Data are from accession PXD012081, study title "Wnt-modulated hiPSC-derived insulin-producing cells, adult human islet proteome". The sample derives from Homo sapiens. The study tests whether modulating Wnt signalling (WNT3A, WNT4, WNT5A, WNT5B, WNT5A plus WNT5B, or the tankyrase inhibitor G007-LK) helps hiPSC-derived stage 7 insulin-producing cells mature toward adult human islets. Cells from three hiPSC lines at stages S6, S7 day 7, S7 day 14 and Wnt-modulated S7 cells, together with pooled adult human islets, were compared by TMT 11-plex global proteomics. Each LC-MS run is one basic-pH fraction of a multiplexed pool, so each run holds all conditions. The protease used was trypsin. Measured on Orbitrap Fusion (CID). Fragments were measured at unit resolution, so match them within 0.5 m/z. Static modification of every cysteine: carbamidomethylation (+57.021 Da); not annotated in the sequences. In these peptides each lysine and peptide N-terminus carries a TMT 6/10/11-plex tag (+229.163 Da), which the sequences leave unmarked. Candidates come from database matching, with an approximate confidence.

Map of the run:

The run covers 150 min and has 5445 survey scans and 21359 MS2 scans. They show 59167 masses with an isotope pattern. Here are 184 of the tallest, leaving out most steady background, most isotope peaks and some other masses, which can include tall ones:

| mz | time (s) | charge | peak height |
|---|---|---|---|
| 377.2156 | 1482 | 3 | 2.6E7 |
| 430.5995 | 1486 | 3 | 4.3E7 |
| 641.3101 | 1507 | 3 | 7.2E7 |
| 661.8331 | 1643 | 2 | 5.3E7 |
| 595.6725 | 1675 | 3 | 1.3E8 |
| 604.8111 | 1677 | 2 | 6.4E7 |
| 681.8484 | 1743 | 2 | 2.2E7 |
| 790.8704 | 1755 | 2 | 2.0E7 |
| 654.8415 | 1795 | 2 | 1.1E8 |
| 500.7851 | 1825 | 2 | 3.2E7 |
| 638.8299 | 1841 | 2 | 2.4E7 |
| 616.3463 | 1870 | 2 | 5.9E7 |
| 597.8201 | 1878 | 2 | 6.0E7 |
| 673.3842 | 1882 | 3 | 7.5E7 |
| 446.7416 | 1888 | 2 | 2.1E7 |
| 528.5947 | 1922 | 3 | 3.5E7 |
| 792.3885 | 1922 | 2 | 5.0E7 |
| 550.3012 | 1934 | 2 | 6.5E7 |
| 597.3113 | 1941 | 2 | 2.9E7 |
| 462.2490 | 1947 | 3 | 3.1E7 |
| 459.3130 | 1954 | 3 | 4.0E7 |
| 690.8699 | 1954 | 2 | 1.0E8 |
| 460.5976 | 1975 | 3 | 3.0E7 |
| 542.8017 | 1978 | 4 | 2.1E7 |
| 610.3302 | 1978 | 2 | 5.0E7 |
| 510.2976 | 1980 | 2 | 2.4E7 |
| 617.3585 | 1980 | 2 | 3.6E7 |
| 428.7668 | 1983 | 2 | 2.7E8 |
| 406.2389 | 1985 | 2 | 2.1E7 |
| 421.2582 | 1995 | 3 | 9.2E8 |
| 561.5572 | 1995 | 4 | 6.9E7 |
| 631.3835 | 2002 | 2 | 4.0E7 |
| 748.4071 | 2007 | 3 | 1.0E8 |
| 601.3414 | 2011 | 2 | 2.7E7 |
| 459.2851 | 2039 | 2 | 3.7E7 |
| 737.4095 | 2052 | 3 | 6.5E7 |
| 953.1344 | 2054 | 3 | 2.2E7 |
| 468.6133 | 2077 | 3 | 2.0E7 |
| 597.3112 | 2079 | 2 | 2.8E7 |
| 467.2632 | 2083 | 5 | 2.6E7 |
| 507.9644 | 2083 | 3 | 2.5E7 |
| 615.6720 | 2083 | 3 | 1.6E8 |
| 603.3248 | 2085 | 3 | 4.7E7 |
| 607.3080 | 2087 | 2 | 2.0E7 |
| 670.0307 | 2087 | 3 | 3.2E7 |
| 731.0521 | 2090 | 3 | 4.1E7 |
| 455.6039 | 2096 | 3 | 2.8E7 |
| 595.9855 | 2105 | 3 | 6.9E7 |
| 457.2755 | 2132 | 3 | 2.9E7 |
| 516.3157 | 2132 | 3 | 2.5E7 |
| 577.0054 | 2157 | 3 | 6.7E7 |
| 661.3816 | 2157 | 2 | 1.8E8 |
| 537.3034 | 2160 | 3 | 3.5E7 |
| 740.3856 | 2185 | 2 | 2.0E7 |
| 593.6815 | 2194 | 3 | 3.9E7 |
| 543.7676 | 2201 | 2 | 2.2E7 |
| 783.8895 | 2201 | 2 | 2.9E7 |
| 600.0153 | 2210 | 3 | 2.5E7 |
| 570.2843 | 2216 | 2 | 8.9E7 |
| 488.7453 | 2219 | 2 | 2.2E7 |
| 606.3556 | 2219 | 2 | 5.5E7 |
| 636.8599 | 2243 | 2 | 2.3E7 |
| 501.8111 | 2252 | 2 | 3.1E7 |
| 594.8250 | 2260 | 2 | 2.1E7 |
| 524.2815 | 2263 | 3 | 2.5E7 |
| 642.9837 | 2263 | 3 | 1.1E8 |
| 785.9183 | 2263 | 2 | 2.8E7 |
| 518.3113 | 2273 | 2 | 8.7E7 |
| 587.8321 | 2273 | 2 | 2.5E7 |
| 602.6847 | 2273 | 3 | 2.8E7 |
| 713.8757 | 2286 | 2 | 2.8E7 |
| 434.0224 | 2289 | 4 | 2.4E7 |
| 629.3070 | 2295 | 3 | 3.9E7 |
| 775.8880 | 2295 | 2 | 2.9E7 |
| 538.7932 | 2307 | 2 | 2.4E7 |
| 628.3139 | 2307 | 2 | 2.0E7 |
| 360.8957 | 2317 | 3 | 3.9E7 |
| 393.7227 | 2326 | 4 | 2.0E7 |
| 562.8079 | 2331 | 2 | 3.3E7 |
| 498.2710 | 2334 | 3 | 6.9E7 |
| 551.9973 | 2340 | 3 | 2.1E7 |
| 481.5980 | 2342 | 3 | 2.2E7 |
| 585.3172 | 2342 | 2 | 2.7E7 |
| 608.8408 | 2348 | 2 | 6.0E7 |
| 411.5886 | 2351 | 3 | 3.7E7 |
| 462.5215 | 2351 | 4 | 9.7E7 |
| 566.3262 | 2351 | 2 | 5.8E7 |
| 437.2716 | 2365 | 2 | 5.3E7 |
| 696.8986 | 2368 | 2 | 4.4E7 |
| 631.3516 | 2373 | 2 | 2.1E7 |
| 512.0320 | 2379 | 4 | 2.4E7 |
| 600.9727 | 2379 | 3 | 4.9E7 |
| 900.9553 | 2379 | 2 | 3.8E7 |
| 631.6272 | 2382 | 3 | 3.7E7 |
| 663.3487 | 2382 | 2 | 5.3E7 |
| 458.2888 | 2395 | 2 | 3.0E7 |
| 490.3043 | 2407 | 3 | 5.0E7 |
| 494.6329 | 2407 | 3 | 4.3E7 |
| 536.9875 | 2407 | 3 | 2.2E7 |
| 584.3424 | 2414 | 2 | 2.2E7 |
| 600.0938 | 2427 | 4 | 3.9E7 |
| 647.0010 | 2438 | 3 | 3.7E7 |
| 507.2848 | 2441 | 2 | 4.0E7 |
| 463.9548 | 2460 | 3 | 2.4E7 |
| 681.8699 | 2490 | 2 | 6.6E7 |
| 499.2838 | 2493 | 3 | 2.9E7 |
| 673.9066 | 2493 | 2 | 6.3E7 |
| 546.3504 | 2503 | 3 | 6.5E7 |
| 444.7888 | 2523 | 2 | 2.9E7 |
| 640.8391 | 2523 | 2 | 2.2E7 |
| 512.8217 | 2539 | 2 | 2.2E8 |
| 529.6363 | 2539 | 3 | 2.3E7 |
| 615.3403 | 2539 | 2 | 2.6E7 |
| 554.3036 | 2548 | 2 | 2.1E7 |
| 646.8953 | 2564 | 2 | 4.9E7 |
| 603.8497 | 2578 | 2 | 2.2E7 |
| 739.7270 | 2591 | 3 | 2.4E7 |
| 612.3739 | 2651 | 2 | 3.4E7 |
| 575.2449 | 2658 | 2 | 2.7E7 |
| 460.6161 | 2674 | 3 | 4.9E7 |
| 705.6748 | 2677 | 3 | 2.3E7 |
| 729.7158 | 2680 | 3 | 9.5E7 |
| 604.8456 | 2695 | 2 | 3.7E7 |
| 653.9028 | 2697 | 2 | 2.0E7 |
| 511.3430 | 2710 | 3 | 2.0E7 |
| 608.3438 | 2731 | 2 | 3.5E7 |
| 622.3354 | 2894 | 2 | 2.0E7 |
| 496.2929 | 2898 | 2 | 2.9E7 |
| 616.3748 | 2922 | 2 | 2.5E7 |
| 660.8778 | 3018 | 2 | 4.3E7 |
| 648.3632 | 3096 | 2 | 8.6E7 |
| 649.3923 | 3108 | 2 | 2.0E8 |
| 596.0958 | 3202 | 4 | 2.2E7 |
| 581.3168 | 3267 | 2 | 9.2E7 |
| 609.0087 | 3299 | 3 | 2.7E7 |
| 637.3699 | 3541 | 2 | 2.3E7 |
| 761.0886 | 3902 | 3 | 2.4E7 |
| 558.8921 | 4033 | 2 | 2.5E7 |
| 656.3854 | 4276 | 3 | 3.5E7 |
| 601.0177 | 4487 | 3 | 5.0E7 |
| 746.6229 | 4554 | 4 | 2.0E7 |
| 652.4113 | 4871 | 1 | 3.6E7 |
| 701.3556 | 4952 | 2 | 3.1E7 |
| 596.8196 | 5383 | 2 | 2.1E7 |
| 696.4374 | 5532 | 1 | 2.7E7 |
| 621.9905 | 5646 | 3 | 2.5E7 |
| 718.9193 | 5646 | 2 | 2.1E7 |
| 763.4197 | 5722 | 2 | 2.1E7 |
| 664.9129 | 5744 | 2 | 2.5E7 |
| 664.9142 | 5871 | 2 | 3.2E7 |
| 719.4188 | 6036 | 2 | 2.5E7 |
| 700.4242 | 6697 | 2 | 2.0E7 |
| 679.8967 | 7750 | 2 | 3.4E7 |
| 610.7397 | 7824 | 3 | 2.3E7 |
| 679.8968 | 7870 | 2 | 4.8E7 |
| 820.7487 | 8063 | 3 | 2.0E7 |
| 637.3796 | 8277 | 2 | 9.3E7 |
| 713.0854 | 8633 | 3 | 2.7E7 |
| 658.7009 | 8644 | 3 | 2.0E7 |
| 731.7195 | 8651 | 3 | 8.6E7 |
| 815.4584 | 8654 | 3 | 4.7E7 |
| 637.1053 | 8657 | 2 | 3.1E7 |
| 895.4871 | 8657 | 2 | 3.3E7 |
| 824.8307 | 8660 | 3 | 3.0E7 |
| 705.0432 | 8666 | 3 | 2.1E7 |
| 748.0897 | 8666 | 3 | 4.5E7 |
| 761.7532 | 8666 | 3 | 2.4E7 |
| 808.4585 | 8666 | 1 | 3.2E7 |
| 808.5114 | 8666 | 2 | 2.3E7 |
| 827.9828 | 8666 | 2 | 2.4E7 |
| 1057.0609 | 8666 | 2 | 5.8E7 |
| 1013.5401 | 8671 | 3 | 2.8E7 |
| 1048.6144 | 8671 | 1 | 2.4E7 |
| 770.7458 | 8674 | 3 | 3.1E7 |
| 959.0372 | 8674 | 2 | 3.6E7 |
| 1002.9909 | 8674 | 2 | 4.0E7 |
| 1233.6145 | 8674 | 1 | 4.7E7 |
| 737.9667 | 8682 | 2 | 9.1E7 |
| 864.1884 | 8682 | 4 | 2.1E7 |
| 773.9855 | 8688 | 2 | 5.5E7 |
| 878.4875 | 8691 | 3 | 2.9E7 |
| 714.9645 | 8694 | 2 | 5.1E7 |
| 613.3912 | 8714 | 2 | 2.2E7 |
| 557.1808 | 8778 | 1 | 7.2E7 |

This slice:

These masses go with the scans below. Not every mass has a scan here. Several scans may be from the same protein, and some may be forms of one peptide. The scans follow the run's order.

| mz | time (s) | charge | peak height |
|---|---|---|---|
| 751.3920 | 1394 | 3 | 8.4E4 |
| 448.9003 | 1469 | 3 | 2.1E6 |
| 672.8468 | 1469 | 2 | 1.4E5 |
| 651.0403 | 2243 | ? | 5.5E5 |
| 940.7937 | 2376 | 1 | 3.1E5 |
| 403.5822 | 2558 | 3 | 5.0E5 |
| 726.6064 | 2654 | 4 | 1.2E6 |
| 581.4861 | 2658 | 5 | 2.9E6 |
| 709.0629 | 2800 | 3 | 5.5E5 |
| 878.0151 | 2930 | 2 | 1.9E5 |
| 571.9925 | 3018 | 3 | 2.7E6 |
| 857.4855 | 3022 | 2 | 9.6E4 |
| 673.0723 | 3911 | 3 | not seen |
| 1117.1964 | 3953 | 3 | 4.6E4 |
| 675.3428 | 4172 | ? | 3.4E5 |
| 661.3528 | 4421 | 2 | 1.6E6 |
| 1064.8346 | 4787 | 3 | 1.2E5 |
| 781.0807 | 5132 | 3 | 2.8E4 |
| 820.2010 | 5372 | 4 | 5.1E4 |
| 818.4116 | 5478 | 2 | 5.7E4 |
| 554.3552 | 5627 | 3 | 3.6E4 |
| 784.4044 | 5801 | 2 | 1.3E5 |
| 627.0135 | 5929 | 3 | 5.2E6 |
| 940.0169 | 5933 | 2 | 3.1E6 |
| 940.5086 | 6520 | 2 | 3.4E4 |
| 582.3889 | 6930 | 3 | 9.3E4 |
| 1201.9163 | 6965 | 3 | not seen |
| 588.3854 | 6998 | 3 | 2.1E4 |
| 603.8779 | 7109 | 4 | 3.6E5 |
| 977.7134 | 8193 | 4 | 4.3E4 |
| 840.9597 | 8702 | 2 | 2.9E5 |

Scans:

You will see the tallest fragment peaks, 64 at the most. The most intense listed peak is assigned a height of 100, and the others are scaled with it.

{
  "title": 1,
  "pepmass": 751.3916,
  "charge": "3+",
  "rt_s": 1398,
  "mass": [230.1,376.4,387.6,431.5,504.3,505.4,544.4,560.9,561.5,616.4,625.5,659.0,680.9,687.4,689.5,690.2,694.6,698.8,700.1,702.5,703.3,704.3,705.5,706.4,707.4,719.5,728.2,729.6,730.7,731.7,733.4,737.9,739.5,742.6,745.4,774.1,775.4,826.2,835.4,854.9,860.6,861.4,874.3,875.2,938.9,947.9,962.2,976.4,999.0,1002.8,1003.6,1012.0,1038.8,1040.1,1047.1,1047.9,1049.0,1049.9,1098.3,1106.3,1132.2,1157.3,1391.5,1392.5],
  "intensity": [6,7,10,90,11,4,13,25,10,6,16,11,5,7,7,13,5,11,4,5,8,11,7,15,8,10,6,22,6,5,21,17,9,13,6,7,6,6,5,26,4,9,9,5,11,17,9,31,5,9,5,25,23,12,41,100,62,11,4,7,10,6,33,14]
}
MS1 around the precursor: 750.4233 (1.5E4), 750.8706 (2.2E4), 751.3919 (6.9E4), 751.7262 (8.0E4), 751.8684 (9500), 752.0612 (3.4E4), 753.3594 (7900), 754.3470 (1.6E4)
Shortlist:
  AGGEGGSEEEGSDKGAK: 99%
Peaks accounted for: 431.5 (y4²⁺), 1391.5 (b13), 976.4 (y5 or y16²⁺), 854.9 (y13²⁺), 560.9 (y7²⁺), 947.9 (y15²⁺), 625.5 (y8²⁺), 1392.5 (b13+i), 544.4 (b4), 690.2 (y9²⁺), 938.9 (b16²⁺ or y15-H2O²⁺), 504.3 (y3), 1132.2 (b10), 874.3 (b8), 861.4 (y4), 687.4 (b13-H2O²⁺), 376.4 (y1), 616.4 (y8-H2O²⁺), 826.2 (y12²⁺), 875.2 (b8+i), 1003.6 (b9), 680.9 (y9-H2O²⁺), 505.4 (y3+i)

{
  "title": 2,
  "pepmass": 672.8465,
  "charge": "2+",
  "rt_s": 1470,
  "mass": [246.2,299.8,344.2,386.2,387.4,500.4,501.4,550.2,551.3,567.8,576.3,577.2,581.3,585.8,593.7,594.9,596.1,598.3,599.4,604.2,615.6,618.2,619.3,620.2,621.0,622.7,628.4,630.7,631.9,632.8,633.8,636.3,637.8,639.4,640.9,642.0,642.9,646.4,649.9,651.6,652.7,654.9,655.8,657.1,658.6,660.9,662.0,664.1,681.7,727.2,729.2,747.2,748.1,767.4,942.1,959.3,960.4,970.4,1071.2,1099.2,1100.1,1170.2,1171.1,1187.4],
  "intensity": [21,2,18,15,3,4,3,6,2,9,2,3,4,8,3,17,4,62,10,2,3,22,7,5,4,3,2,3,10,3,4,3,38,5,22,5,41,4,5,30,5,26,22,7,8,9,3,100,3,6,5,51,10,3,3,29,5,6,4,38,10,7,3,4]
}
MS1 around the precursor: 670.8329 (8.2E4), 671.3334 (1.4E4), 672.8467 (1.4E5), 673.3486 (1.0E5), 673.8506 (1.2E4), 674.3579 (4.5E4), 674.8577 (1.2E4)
Shortlist:
  RPDEGWEAR: 99%
Peaks accounted for: 664.1 (parent-H2O²⁺), 598.3 (b3), 747.2 (y6), 1099.2 (b7), 959.3 (y8), 618.2 (y5), 246.2 (y2), 386.2 (b1), 599.4 (b3+i), 1100.1 (b7+i), 748.1 (y6+i), 585.8 (b8²⁺), 619.3 (y5+i), 970.4 (b6), 727.2 (b4), 729.2 (y6-H2O), 960.4 (y8+i), 581.3 (b3-NH3), 387.4 (b1+i), 767.4 (b5-NH3)

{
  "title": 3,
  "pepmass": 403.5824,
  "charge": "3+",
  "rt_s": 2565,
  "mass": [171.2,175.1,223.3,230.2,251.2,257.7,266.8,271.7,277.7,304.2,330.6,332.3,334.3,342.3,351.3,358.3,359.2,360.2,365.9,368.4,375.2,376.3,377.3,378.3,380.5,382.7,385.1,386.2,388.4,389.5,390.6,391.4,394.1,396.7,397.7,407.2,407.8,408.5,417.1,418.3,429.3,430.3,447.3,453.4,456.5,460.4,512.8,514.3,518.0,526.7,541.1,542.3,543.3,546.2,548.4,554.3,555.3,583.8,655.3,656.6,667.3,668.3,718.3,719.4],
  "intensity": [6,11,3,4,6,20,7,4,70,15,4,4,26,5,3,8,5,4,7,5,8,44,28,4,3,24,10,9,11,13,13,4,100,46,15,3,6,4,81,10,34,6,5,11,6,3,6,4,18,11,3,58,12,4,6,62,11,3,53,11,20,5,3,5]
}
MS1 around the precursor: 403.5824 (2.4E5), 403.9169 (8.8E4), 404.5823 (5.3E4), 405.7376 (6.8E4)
Shortlist:
  QAILHLER: 99%
Peaks accounted for: 417.1 (y3), 277.7 (y4²⁺), 554.3 (y4), 542.3 (b3), 655.3 (b4), 396.7 (b5²⁺), 429.3 (b2), 334.3 (y5²⁺), 667.3 (y5), 518.0 (b7²⁺), 304.2 (y2), 390.6 (y6²⁺), 543.3 (b3+i), 175.1 (y1), 555.3 (y4+i), 453.4 (b6²⁺), 418.3 (y3+i), 358.3 (b1), 430.3 (b2+i), 668.3 (y5+i)

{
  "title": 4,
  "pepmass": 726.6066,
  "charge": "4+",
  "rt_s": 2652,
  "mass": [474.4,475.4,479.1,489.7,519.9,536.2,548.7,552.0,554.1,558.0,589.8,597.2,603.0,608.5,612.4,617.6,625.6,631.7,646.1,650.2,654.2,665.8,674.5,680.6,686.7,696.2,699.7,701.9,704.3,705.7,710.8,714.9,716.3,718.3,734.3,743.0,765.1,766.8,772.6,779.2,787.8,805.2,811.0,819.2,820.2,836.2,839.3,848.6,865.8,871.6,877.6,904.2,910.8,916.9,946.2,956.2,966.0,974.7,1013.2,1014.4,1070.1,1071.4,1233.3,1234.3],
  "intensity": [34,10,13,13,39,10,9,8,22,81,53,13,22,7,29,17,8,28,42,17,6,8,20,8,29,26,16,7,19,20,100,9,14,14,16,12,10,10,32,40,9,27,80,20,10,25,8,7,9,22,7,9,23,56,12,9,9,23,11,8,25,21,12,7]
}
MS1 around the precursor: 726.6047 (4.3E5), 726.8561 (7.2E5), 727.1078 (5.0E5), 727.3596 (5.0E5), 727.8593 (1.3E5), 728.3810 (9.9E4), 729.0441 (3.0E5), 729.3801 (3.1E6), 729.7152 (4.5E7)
Shortlist:
  CTKEEAIEHNYGGHDDDLSVR: 99%
Peaks accounted for: 710.8 (b8²⁺), 558.0 (b10³⁺), 811.0 (b17³⁺), 646.1 (b7²⁺), 779.2 (b9²⁺), 474.4 (y4), 772.6 (b16³⁺), 836.2 (b10²⁺), 974.7 (b13²⁺), 819.2 (y7), 674.5 (y12²⁺), 704.3 (y6), 617.6 (y11²⁺), 743.0 (y13²⁺), 1233.3 (y11), 946.2 (b12²⁺), 1013.2 (y9), 536.2 (y10²⁺), 820.2 (y7+i), 475.4 (y4+i), 956.2 (y8), 1014.4 (y9+i), 1234.3 (y11+i), 877.6 (b19³⁺)

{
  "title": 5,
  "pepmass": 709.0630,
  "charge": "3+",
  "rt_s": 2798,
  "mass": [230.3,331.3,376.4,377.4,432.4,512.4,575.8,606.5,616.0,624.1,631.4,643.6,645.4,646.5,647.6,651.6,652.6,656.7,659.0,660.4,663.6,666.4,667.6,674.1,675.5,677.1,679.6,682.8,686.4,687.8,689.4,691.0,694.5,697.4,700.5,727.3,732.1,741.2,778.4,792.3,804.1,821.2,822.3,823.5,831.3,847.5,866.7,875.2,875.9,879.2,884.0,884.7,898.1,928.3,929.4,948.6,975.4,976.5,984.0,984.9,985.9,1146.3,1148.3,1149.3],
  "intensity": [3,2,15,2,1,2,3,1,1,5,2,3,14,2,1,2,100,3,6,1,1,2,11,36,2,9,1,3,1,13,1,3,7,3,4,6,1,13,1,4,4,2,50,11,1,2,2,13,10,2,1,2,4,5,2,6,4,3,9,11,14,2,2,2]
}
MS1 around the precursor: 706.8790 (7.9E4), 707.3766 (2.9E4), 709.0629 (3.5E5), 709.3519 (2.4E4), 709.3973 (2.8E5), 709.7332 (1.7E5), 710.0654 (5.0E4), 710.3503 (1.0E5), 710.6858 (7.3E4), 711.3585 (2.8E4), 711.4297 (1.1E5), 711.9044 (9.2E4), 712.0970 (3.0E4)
Shortlist:
  TTSSTDGPKFPGDK: 99%
Peaks accounted for: 652.6 (y8²⁺), 822.3 (b6), 376.4 (y1), 645.4 (y4), 741.2 (b10²⁺), 875.2 (b13²⁺), 823.5 (b6+i), 667.6 (b9²⁺), 624.1 (y7²⁺), 898.1 (y13²⁺), 792.3 (y5), 804.1 (y11²⁺), 646.5 (y4+i), 847.5 (y12²⁺), 377.4 (y1+i)

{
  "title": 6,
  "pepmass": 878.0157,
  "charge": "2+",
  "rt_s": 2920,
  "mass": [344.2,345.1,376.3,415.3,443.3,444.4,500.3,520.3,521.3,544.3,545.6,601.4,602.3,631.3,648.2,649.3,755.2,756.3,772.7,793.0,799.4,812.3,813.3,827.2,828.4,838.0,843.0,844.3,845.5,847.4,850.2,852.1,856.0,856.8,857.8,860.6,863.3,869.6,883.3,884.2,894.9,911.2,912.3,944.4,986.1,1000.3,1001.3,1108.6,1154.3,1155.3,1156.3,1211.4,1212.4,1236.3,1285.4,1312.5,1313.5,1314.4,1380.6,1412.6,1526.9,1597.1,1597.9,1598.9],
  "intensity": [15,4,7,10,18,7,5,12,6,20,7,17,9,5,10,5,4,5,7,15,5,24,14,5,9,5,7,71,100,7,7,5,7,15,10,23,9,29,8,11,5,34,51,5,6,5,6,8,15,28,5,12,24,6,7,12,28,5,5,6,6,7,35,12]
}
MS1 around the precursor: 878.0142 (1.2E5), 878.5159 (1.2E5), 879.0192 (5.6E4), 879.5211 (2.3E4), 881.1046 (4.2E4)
Shortlist:
  NVTGPGGVPVQGSK: 99%
Peaks accounted for: 844.3 (y6), 911.2 (b8), 812.3 (b7), 544.3 (b3), 443.3 (b2), 601.4 (b4), 344.2 (b1), 1154.3 (y10), 813.3 (b7+i), 1312.5 (y12), 520.3 (y3), 1211.4 (y11), 415.3 (a2), 648.2 (y4), 602.3 (b4+i), 883.3 (a8), 376.3 (y1), 444.4 (b2+i), 649.3 (y4+i), 1000.3 (y8), 827.2 (y6-NH3), 631.3 (y4-NH3), 755.2 (b6)

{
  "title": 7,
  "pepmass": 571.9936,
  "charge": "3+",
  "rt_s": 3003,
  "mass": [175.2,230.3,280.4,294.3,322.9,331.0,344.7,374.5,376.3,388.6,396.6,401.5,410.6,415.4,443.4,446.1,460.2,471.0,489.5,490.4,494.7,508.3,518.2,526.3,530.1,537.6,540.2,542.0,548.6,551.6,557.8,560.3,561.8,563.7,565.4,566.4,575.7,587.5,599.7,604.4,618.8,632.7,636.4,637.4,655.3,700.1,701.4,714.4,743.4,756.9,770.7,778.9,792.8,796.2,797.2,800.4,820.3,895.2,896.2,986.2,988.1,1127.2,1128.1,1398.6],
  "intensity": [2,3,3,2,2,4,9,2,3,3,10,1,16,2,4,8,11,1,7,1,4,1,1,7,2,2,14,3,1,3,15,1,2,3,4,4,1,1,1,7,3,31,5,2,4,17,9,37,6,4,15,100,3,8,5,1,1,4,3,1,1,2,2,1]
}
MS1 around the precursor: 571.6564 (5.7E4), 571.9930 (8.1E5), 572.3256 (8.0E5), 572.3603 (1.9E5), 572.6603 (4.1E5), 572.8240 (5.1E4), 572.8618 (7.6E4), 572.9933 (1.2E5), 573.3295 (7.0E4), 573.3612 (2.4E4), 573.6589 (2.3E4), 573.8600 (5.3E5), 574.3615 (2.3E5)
Shortlist:
  KTMVCAGGYIR: 90%
Peaks accounted for: 632.7 (b8²⁺), 410.6 (b3²⁺), 770.7 (b10²⁺), 540.2 (b5²⁺), 460.2 (b4²⁺), 344.7 (b2²⁺), 796.2 (y7), 636.4 (y6), 895.2 (y8), 565.4 (y5), 896.2 (y8+i), 294.3 (b1²⁺), 175.2 (y1), 637.4 (y6+i)

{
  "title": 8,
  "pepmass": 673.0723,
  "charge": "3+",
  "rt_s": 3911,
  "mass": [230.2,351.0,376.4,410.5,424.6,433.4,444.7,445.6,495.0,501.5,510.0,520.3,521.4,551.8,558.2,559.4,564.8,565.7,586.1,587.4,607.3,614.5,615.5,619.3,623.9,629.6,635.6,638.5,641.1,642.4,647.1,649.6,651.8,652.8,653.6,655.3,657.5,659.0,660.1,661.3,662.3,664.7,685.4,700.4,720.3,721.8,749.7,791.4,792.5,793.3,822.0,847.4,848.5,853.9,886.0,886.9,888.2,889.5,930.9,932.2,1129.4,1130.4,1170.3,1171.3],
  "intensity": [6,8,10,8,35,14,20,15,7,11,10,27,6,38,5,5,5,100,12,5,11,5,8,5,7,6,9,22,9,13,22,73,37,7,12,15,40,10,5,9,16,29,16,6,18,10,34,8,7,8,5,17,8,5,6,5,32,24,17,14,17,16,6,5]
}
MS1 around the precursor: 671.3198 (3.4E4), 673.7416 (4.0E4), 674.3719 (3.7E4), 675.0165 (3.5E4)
Shortlist:
  KLFPGQPAAESGK: 99%
Peaks accounted for: 565.7 (b6²⁺), 649.6 (b8²⁺), 424.6 (b3²⁺), 749.7 (b10²⁺), 888.2 (y7), 520.3 (y3), 444.7 (y7²⁺), 720.3 (y5), 847.4 (b3), 685.4 (b9²⁺), 433.4 (y2), 586.1 (y10²⁺), 501.5 (b5²⁺), 376.4 (y1), 793.3 (b11²⁺), 791.4 (y6), 848.5 (b3+i), 521.4 (y3+i), 700.4 (b2), 559.4 (a1), 587.4 (b1)

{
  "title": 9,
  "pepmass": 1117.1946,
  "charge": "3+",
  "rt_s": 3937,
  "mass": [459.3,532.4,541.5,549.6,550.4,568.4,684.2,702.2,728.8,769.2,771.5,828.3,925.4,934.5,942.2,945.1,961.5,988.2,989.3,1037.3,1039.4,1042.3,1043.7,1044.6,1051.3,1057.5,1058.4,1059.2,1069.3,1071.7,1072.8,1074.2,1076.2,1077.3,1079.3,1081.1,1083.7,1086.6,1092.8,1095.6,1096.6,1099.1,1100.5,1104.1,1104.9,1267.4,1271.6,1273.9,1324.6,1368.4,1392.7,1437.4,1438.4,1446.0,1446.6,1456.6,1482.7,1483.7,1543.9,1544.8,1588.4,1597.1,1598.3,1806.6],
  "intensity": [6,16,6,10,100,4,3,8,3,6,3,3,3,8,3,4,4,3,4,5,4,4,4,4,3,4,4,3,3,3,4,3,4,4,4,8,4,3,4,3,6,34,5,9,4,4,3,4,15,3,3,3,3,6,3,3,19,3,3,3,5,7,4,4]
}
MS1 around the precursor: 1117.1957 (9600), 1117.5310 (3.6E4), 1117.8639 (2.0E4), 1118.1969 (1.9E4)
Shortlist:
  NDQDTWDYTNPNLSGQGDPGSNPN(deam)KR: 80%
  NDQDTWDYTNPNLSGQGDPGSN(deam)PNKR: 10%
The site of the modification is ambiguous.
Peaks accounted for (top candidate): 550.4 (y8²⁺), 1482.7 (b10), 532.4 (y2), 1324.6 (y22²⁺), 1104.1 (b7), 702.2 (b4), 934.5 (y16²⁺), 459.3 (b2), 1588.4 (b25²⁺), 989.3 (b6), 1806.6 (b13), 1104.9 (b7+i), 1267.4 (b8), 1271.6 (y10), 684.2 (b4-H2O), 728.8 (y12²⁺), 1456.6 (y12), 1368.4 (b9), 1483.7 (b10+i)

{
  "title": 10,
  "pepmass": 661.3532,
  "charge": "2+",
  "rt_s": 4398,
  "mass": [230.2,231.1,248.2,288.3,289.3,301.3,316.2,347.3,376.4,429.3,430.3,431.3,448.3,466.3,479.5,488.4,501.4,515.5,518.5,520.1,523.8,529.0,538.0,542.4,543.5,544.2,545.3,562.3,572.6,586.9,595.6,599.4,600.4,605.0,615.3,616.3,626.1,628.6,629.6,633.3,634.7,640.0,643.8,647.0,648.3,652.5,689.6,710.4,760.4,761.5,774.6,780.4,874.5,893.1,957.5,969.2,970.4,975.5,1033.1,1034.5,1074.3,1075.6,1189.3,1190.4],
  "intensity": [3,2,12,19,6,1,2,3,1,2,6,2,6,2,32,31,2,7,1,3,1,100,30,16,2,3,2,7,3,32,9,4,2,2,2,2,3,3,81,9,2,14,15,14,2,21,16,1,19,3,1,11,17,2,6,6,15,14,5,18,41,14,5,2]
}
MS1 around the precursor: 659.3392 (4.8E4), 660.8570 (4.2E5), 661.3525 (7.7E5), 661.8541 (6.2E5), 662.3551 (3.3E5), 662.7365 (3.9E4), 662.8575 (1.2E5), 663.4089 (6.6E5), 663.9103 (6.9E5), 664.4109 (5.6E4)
Shortlist:
  AQIFANTVDN: 99%
Peaks accounted for: 652.5 (parent-H2O²⁺), 760.4 (b5), 874.5 (b6), 689.6 (b4), 542.4 (b3), 975.5 (b7), 248.2 (y2), 780.4 (y7), 633.3 (y6), 562.3 (y5), 448.3 (y4), 957.5 (b7-H2O), 430.3 (y4-H2O), 230.2 (y2-H2O), 347.3 (y3), 761.5 (b5+i), 544.2 (y5-H2O), 429.3 (b2), 616.3 (y6-NH3), 543.5 (b3+i), 431.3 (y4-H2O+i)

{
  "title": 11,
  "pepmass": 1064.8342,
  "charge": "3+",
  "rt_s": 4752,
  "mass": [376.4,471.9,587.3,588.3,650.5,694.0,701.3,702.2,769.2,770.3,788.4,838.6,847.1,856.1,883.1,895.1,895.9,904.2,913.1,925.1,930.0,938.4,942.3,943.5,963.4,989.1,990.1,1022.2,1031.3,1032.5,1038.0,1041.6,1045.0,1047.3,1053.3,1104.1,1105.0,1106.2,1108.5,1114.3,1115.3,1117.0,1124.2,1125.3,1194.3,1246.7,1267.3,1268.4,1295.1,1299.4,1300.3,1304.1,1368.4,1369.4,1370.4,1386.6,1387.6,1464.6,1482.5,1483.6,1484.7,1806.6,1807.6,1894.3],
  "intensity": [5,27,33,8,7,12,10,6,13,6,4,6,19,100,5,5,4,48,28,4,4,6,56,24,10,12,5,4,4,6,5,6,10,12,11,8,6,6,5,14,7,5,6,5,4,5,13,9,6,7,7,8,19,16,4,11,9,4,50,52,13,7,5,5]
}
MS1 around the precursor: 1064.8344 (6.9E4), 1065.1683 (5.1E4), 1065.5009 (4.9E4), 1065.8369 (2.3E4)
Shortlist:
  NDQDTWDYTNPNLSGQGDPGSNPNK: 99%
Peaks accounted for: 856.1 (y15²⁺), 942.3 (y7), 1483.6 (b10+i), 1482.5 (b10), 904.2 (b13²⁺), 587.3 (y3), 913.1 (y16²⁺), 471.9 (y7²⁺), 1368.4 (b9), 847.1 (b12²⁺ or y15-H2O²⁺), 1369.4 (b9+i), 1114.3 (y9), 1267.3 (b8), 989.1 (b6), 694.0 (y12²⁺), 1386.6 (y12), 701.3 (y4), 1045.0 (y18²⁺), 963.4 (y17²⁺), 1268.4 (b8+i), 1387.6 (y12+i), 588.3 (y3+i), 1806.6 (b13), 1299.4 (y11), 650.5 (y11²⁺), 1300.3 (y11+i), 1115.3 (y9+i), 938.4 (b14-H2O²⁺), 1807.6 (b13+i), 1117.0 (b18-H2O²⁺), 990.1 (b6+i), 788.4 (y5), 1464.6 (b10-H2O)

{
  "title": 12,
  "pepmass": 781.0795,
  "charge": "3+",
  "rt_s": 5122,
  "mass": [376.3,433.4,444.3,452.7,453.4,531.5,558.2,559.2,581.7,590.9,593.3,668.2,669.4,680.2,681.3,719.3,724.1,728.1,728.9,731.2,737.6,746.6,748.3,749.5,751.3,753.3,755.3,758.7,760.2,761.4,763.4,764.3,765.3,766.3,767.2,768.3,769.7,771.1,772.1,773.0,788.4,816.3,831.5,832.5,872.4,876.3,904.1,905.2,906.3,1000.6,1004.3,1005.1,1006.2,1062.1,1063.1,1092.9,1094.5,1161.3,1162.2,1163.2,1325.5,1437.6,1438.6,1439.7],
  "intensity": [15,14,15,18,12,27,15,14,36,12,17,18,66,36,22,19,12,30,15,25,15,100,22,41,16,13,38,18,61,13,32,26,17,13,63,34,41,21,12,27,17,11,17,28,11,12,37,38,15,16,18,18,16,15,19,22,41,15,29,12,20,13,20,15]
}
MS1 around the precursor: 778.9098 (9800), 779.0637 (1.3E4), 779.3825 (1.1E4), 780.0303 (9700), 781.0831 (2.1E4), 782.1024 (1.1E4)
Shortlist:
  IIYEQEGVYIHSSCGK: 99%
Peaks accounted for: 767.2 (y5), 904.1 (y6), 581.7 (b8²⁺ or y8-H2O²⁺), 680.2 (y4), 768.3 (y5+i), 748.3 (b4), 719.3 (b10²⁺), 452.7 (y6²⁺), 593.3 (y3), 831.5 (b12²⁺), 788.4 (y12-H2O²⁺ or b11²⁺), 376.3 (y1), 433.4 (y2), 1437.6 (b10), 876.3 (b5), 590.9 (y8²⁺)

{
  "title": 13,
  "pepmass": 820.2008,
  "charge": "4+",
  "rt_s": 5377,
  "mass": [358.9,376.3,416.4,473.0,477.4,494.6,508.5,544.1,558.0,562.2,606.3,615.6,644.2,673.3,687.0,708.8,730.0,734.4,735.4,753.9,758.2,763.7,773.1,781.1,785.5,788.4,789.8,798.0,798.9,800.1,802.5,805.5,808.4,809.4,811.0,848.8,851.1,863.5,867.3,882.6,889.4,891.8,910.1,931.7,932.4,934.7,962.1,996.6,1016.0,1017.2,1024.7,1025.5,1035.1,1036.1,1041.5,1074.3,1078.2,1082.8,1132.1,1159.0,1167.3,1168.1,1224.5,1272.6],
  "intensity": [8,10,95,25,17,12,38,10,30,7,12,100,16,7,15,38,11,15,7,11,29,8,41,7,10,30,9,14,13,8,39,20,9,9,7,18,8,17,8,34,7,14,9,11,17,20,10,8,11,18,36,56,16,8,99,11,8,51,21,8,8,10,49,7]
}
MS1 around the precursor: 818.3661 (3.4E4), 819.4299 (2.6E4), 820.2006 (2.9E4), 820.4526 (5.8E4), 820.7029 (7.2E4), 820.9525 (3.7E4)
Shortlist:
  KEDIAVN(deam)GEVEGKEEVEQETK: 98%
Peaks accounted for: 615.6 (b7²⁺), 416.4 (b3²⁺), 1025.5 (y14²⁺), 1082.8 (y15²⁺), 1224.5 (y18²⁺), 508.5 (b5²⁺), 708.8 (b9²⁺), 882.6 (y11²⁺), 558.0 (b6²⁺), 758.2 (b10²⁺), 473.0 (b4²⁺), 1132.1 (y16²⁺), 934.7 (b19³⁺), 477.4 (y2), 932.4 (y12²⁺), 863.5 (y5), 644.2 (b8²⁺), 687.0 (b13³⁺), 734.4 (y4), 606.3 (y3), 730.0 (b14³⁺), 376.3 (y1), 1168.1 (y17²⁺), 996.6 (y13²⁺), 851.1 (b12²⁺), 735.4 (y4+i)

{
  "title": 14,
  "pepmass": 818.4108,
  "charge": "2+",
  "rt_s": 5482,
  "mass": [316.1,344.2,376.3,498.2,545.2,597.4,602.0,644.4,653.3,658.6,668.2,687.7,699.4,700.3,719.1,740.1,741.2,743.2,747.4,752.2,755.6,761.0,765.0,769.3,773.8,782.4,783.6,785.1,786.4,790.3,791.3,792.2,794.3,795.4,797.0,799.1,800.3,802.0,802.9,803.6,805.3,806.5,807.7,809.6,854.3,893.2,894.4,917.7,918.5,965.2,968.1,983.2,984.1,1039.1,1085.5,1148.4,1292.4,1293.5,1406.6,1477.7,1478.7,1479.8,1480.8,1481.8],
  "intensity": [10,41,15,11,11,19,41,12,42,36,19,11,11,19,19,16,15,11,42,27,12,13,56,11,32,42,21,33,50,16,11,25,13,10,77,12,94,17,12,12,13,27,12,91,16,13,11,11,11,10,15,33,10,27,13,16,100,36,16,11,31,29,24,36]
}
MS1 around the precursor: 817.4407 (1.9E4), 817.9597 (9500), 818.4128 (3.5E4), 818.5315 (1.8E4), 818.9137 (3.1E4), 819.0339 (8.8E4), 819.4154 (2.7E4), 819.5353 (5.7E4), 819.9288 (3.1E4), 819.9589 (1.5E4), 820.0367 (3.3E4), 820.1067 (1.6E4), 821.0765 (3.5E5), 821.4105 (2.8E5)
Shortlist:
  NPGVAWEYSMPR: 99%
Peaks accounted for: 1292.4 (y11), 809.6 (parent-H2O²⁺), 653.3 (y5), 782.4 (y6), 344.2 (b1), 1293.5 (y11+i), 983.2 (b7), 1039.1 (y8), 783.6 (y6+i), 668.2 (b5), 597.4 (b4), 854.3 (b6), 968.1 (y7), 498.2 (b3), 984.1 (b7+i), 316.1 (a1)

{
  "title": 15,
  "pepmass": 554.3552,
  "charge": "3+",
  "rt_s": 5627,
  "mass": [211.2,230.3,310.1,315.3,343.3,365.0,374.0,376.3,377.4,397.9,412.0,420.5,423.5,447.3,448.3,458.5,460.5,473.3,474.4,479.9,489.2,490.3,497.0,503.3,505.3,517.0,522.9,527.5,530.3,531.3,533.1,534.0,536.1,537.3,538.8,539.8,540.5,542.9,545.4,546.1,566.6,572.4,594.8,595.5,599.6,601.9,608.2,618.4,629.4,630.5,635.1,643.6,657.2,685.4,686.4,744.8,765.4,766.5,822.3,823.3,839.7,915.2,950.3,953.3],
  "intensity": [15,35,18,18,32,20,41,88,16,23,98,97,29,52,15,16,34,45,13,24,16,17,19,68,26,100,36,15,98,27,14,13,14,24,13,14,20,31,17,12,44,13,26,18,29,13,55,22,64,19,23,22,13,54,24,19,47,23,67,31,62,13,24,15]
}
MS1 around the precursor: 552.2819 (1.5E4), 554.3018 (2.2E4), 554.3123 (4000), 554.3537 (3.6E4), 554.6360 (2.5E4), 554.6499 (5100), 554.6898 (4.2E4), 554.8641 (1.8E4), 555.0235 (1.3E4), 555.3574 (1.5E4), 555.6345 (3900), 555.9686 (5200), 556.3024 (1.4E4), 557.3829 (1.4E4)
Shortlist:
  ITQIHPLVGPK: 99%
Peaks accounted for: 517.0 (b7²⁺), 412.0 (b5²⁺), 530.3 (y3), 420.5 (y6²⁺), 376.3 (y1), 822.3 (b5), 629.4 (y4), 839.7 (y6), 685.4 (b4), 473.3 (y2), 566.6 (b8²⁺), 460.5 (b6²⁺), 343.3 (b1), 823.3 (b5+i), 531.3 (y3+i), 594.8 (b9²⁺), 686.4 (b4+i), 643.6 (b10²⁺), 630.5 (y4+i), 315.3 (a1 or y4²⁺), 545.4 (y8²⁺), 489.2 (y7²⁺), 377.4 (y1+i), 572.4 (b3), 474.4 (y2+i)

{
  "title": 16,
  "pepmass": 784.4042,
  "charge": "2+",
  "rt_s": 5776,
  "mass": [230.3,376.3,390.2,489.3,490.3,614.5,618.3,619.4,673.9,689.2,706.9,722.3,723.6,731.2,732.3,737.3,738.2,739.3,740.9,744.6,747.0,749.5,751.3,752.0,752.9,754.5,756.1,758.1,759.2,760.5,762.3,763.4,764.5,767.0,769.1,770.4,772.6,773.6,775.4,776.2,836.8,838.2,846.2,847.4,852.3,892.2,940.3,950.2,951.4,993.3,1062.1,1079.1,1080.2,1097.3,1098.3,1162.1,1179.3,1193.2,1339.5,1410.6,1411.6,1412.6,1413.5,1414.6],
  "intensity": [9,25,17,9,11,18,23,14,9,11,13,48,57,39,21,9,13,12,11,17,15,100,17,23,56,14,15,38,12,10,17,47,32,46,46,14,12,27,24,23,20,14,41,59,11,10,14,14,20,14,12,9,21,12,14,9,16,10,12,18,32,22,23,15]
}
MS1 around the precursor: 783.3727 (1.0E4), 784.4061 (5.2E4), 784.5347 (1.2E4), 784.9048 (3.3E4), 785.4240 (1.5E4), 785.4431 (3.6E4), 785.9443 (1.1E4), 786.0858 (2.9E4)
Shortlist:
  CVELDCWK: 99%
Peaks accounted for: 722.3 (y3), 846.2 (b5), 731.2 (b4), 376.3 (y1), 775.4 (parent-H2O²⁺), 618.3 (b3), 732.3 (b4+i), 390.2 (b1), 950.2 (y5), 489.3 (b2)

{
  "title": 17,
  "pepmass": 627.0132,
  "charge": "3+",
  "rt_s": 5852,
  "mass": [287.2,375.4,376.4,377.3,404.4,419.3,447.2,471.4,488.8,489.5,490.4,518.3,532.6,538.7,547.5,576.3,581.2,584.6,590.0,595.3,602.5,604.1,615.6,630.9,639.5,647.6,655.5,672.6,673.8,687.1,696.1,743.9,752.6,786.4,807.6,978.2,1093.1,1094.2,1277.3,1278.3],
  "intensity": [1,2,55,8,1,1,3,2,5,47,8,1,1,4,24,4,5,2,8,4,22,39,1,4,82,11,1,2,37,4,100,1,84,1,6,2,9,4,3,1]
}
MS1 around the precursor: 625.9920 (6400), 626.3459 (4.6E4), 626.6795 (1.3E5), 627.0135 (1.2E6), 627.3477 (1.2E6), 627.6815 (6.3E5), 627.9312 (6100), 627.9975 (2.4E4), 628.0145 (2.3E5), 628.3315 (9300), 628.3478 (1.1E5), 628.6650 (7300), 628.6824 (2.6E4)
Shortlist:
  SCVACGNDIALIK: 99%
Peaks accounted for: 696.1 (b11²⁺), 752.6 (b12²⁺), 639.5 (b10²⁺), 376.4 (y1), 489.5 (y2), 604.1 (b9²⁺), 673.8 (y4), 547.5 (b8²⁺), 602.5 (y3), 647.6 (b4), 490.4 (y2+i), 377.3 (y1+i), 807.6 (b5), 687.1 (b11-H2O²⁺), 576.3 (b3), 471.4 (y2-H2O), 584.6 (y3-H2O)

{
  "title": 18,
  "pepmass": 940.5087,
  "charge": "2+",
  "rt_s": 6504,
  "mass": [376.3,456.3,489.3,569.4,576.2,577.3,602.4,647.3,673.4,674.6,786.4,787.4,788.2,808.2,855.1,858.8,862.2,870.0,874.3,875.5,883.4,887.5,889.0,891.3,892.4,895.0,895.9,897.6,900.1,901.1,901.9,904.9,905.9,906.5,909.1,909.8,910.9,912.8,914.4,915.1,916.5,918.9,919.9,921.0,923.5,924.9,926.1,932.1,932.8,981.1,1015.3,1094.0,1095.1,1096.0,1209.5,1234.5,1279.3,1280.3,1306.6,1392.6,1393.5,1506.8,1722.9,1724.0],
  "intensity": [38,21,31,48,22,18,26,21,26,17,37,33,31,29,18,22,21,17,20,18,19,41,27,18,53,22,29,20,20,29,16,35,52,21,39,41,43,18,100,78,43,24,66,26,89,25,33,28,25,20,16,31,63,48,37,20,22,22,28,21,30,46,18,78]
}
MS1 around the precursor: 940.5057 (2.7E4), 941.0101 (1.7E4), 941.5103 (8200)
Shortlist:
  SCVACGN(deam)DIALIK: 50%
  SCVACGNDIALIK via the M+1 peak: 10%
A deamidated peptide is hard to tell from a heavier isotope of the unmodified one.
Peaks accounted for (top candidate): 376.3 (y1), 786.4 (y5), 489.3 (y2), 602.4 (y3), 673.4 (y4), 576.2 (b3), 647.3 (b4)

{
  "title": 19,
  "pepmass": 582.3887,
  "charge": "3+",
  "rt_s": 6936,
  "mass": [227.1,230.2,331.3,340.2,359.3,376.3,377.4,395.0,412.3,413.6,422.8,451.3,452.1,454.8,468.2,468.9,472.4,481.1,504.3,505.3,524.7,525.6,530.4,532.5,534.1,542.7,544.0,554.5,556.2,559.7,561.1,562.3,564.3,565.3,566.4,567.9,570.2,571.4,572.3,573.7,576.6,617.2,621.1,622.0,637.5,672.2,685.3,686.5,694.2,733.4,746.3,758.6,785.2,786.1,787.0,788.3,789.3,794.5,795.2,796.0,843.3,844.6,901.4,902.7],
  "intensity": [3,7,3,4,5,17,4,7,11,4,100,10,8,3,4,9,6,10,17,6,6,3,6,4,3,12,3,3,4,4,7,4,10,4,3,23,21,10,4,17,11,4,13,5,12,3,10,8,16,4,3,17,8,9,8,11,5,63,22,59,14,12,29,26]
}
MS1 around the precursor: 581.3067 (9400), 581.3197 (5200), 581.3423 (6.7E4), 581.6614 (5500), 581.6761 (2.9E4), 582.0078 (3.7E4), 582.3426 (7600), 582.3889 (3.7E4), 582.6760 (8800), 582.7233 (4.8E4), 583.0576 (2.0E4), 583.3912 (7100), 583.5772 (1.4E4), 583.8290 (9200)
Shortlist:
  EITLVNLKK: 90%
Peaks accounted for: 376.3 (y1), 694.2 (y8²⁺), 637.5 (y7²⁺), 576.6 (parent-H2O³⁺), 481.1 (y4²⁺), 530.4 (y5²⁺), 377.4 (y1+i), 733.4 (y2), 331.3 (a1)

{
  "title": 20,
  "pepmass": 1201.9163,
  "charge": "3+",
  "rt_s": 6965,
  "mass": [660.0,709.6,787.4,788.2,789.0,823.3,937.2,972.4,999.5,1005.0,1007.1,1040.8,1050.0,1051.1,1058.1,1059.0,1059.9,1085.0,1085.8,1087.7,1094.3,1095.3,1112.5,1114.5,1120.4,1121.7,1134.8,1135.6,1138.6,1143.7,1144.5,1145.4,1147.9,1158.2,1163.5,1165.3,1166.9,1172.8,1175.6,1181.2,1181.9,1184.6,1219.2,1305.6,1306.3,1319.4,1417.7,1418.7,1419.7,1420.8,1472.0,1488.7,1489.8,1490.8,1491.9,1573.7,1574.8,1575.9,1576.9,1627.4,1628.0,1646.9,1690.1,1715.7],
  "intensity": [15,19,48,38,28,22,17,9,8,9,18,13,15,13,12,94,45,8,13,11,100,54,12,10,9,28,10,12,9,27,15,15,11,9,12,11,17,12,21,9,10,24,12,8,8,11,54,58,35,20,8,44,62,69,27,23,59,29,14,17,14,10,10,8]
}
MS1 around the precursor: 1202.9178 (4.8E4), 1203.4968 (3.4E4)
Shortlist:
  SPSGSTSSGLEVVAPEGTSAPGGGPGTLDDSATICR: 90%
Peaks accounted for: 1094.3 (y23²⁺), 1059.0 (y22²⁺), 1418.7 (b13+i), 1417.7 (b13), 787.4 (y16²⁺), 1488.7 (b14), 1121.7 (b23²⁺), 1143.7 (y24²⁺), 1573.7 (y16), 1007.1 (b20-H2O²⁺), 1112.5 (b23-H2O²⁺), 1715.7 (b35²⁺), 1305.6 (y12)

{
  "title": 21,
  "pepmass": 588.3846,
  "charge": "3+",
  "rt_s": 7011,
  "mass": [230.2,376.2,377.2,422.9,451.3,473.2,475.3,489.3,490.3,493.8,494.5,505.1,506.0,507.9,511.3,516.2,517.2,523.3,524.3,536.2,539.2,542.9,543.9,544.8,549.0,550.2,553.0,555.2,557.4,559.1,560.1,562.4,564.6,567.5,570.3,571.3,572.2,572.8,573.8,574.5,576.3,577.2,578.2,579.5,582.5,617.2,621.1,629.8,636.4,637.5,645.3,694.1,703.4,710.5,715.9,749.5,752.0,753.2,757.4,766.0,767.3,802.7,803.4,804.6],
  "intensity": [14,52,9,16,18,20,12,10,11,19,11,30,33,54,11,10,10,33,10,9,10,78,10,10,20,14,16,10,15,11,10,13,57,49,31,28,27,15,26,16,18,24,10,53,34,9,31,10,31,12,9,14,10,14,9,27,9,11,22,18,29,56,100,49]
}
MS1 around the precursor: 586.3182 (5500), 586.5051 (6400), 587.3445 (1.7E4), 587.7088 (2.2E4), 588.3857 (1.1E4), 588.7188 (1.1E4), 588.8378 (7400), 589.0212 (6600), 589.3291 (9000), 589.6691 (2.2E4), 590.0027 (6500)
Shortlist:
  GAKEGIILFK: 99%
Peaks accounted for: 564.6 (b7²⁺), 507.9 (b6²⁺), 376.2 (y1), 582.5 (parent-H2O³⁺), 523.3 (y2), 621.1 (b8²⁺), 636.4 (y3), 749.5 (y4), 451.3 (b5²⁺), 637.5 (y3+i), 703.4 (y8²⁺), 524.3 (y2+i), 377.2 (y1+i)

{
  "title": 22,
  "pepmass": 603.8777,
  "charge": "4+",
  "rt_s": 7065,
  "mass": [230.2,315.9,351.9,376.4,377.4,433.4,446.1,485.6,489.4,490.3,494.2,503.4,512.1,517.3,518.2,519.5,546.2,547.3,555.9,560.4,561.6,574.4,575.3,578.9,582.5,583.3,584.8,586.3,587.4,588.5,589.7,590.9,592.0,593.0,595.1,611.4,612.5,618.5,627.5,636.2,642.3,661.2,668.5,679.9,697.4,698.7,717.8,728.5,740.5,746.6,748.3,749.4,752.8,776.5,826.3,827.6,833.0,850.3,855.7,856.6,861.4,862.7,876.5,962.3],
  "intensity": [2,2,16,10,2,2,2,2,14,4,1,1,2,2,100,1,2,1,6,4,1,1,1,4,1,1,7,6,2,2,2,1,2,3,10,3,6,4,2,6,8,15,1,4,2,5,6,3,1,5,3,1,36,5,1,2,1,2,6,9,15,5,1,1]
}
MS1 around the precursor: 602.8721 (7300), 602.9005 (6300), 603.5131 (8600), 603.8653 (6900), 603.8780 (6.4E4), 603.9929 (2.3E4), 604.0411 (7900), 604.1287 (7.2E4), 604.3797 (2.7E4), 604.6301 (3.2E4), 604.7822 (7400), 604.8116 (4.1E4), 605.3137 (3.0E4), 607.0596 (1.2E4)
Shortlist:
  KDYLKTDISTALK: 99%
Peaks accounted for: 518.2 (b7³⁺), 351.9 (b2²⁺), 861.4 (y6), 661.2 (y4), 489.4 (y2), 376.4 (y1), 642.3 (b11³⁺), 776.5 (b7²⁺), 560.4 (y3), 490.3 (y2+i), 748.3 (y5), 377.4 (y1+i), 561.6 (y3+i), 749.4 (y5+i)

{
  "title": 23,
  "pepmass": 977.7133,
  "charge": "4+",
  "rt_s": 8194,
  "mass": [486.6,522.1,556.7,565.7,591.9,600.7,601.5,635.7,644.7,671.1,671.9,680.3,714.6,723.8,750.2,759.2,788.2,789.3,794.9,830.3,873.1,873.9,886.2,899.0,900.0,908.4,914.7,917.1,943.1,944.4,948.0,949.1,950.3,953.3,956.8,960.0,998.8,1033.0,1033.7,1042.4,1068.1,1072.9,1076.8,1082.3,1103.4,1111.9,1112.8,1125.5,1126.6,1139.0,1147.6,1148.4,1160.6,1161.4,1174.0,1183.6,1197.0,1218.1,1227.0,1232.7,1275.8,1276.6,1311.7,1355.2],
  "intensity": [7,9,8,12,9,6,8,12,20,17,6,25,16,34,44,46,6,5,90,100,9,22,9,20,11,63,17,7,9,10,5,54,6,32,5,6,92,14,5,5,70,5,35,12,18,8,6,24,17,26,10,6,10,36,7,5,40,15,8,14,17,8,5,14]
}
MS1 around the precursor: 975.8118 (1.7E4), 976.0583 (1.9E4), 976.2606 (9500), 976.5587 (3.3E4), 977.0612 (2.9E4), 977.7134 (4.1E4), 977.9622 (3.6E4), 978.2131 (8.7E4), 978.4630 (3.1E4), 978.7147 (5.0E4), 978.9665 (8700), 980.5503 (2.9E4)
Shortlist:
  RSTAPSAAASASASAAASS(ph)PAGGGAEALELLEHCGVCR: 75%
Peaks accounted for: 830.3 (b17²⁺), 998.8 (y19²⁺), 908.4 (b19-H3PO4²⁺), 759.2 (b15²⁺), 1197.0 (y23²⁺), 1161.4 (y22²⁺), 723.8 (b14²⁺), 953.3 (parent-H3PO4⁴⁺), 1125.5 (y21²⁺ or y9-H2O), 644.7 (b12²⁺), 914.7 (y17²⁺), 1275.8 (y25²⁺), 1082.3 (y20²⁺), 1147.6 (y23-H3PO4²⁺), 886.2 (y16²⁺), 522.1 (b9²⁺), 1227.0 (b26²⁺ or y25-H3PO4²⁺), 600.7 (b11²⁺), 788.2 (y6), 948.0 (b19-H2O²⁺)

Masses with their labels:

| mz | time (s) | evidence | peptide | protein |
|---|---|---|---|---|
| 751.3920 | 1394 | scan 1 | AGGEGGSEEEGSDKGAK | NEFM |
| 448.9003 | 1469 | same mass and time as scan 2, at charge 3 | RPDEGWEAR | SUN2 |
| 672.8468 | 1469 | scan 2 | RPDEGWEAR | SUN2 |
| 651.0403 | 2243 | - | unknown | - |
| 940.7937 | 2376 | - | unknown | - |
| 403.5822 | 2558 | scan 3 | QAILHLER | SKIC2 |
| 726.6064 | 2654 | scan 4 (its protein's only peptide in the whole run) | CTKEEAIEHNYGGHDDDLSVR | USP7 (rests on one peptide) |
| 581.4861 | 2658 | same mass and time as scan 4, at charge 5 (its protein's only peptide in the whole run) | CTKEEAIEHNYGGHDDDLSVR | USP7 (rests on one peptide) |
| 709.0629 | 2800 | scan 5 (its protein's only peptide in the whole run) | TTSSTDGPKFPGDK | CNOT2 (rests on one peptide) |
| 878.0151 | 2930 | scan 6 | NVTGPGGVPVQGSK | YBX1 |
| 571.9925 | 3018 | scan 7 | KTMVCAGGYIR | CELA3A |
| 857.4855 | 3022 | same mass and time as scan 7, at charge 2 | KTMVCAGGYIR | CELA3A |
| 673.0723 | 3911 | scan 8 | KLFPGQPAAESGK | PTPN13 |
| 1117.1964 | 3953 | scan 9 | NDQDTWDYTNPNLSGQGDPGSNPN(deam)KR (site uncertain) | HNRNPL |
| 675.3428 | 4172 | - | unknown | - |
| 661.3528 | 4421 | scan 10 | AQIFANTVDN | KRT18 (or a close relative) |
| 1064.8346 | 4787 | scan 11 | NDQDTWDYTNPNLSGQGDPGSNPNK | HNRNPL |
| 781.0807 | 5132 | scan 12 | IIYEQEGVYIHSSCGK | TBC1D15 |
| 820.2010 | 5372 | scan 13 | KEDIAVN(deam)GEVEGKEEVEQETK | NEFM |
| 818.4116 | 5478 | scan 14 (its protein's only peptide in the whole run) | NPGVAWEYSMPR | ADAMTS16 (rests on one peptide) |
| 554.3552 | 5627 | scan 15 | ITQIHPLVGPK | PLXNA3 |
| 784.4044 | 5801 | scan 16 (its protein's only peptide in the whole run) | CVELDCWK | PLCB1 (or a close relative) (rests on one peptide) |
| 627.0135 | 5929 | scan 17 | SCVACGNDIALIK | CELA3A (or a close relative) |
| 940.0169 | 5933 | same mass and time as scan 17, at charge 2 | SCVACGNDIALIK | CELA3A (or a close relative) |
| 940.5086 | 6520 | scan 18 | SCVACGN(deam)DIALIK (only a guess) | CELA3A (or a close relative), if the peptide is right |
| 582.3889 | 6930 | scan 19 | EITLVNLKK | PTPN13 |
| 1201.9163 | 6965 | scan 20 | SPSGSTSSGLEVVAPEGTSAPGGGPGTLDDSATICR | TRIM28 |
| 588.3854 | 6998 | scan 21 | GAKEGIILFK | SSB |
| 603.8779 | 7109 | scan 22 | KDYLKTDISTALK | NEFM |
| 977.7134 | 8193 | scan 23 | RSTAPSAAASASASAAASS(ph)PAGGGAEALELLEHCGVCR (uncertain) | TRIM28, if the peptide is right |
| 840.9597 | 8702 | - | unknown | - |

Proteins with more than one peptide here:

- Scans 1, 13 and 22: 3 peptides of Neurofilament medium polypeptide (NEFM, P07197). These scans cover residues 259-271, 777-793 and 797-817 of its 916 residues.
- Scans 7 and 17: 2 peptides of Chymotrypsin-like elastase family member 3A (CELA3A, P09093). These scans cover residues 116-128 and 200-210 of its 270 residues. 1 of the peptides could also come from a close relative. Scan 18 may belong here too.
- Scans 8 and 19: 2 peptides of Tyrosine-protein phosphatase non-receptor type 13 (PTPN13, Q12923). These scans cover residues 1090-1098 and 1535-1547 of its 2485 residues.
- Scans 9 and 11: 2 peptides of Heterogeneous nuclear ribonucleoprotein L (HNRNPL, P14866). These scans cover residues 278-303 of its 589 residues.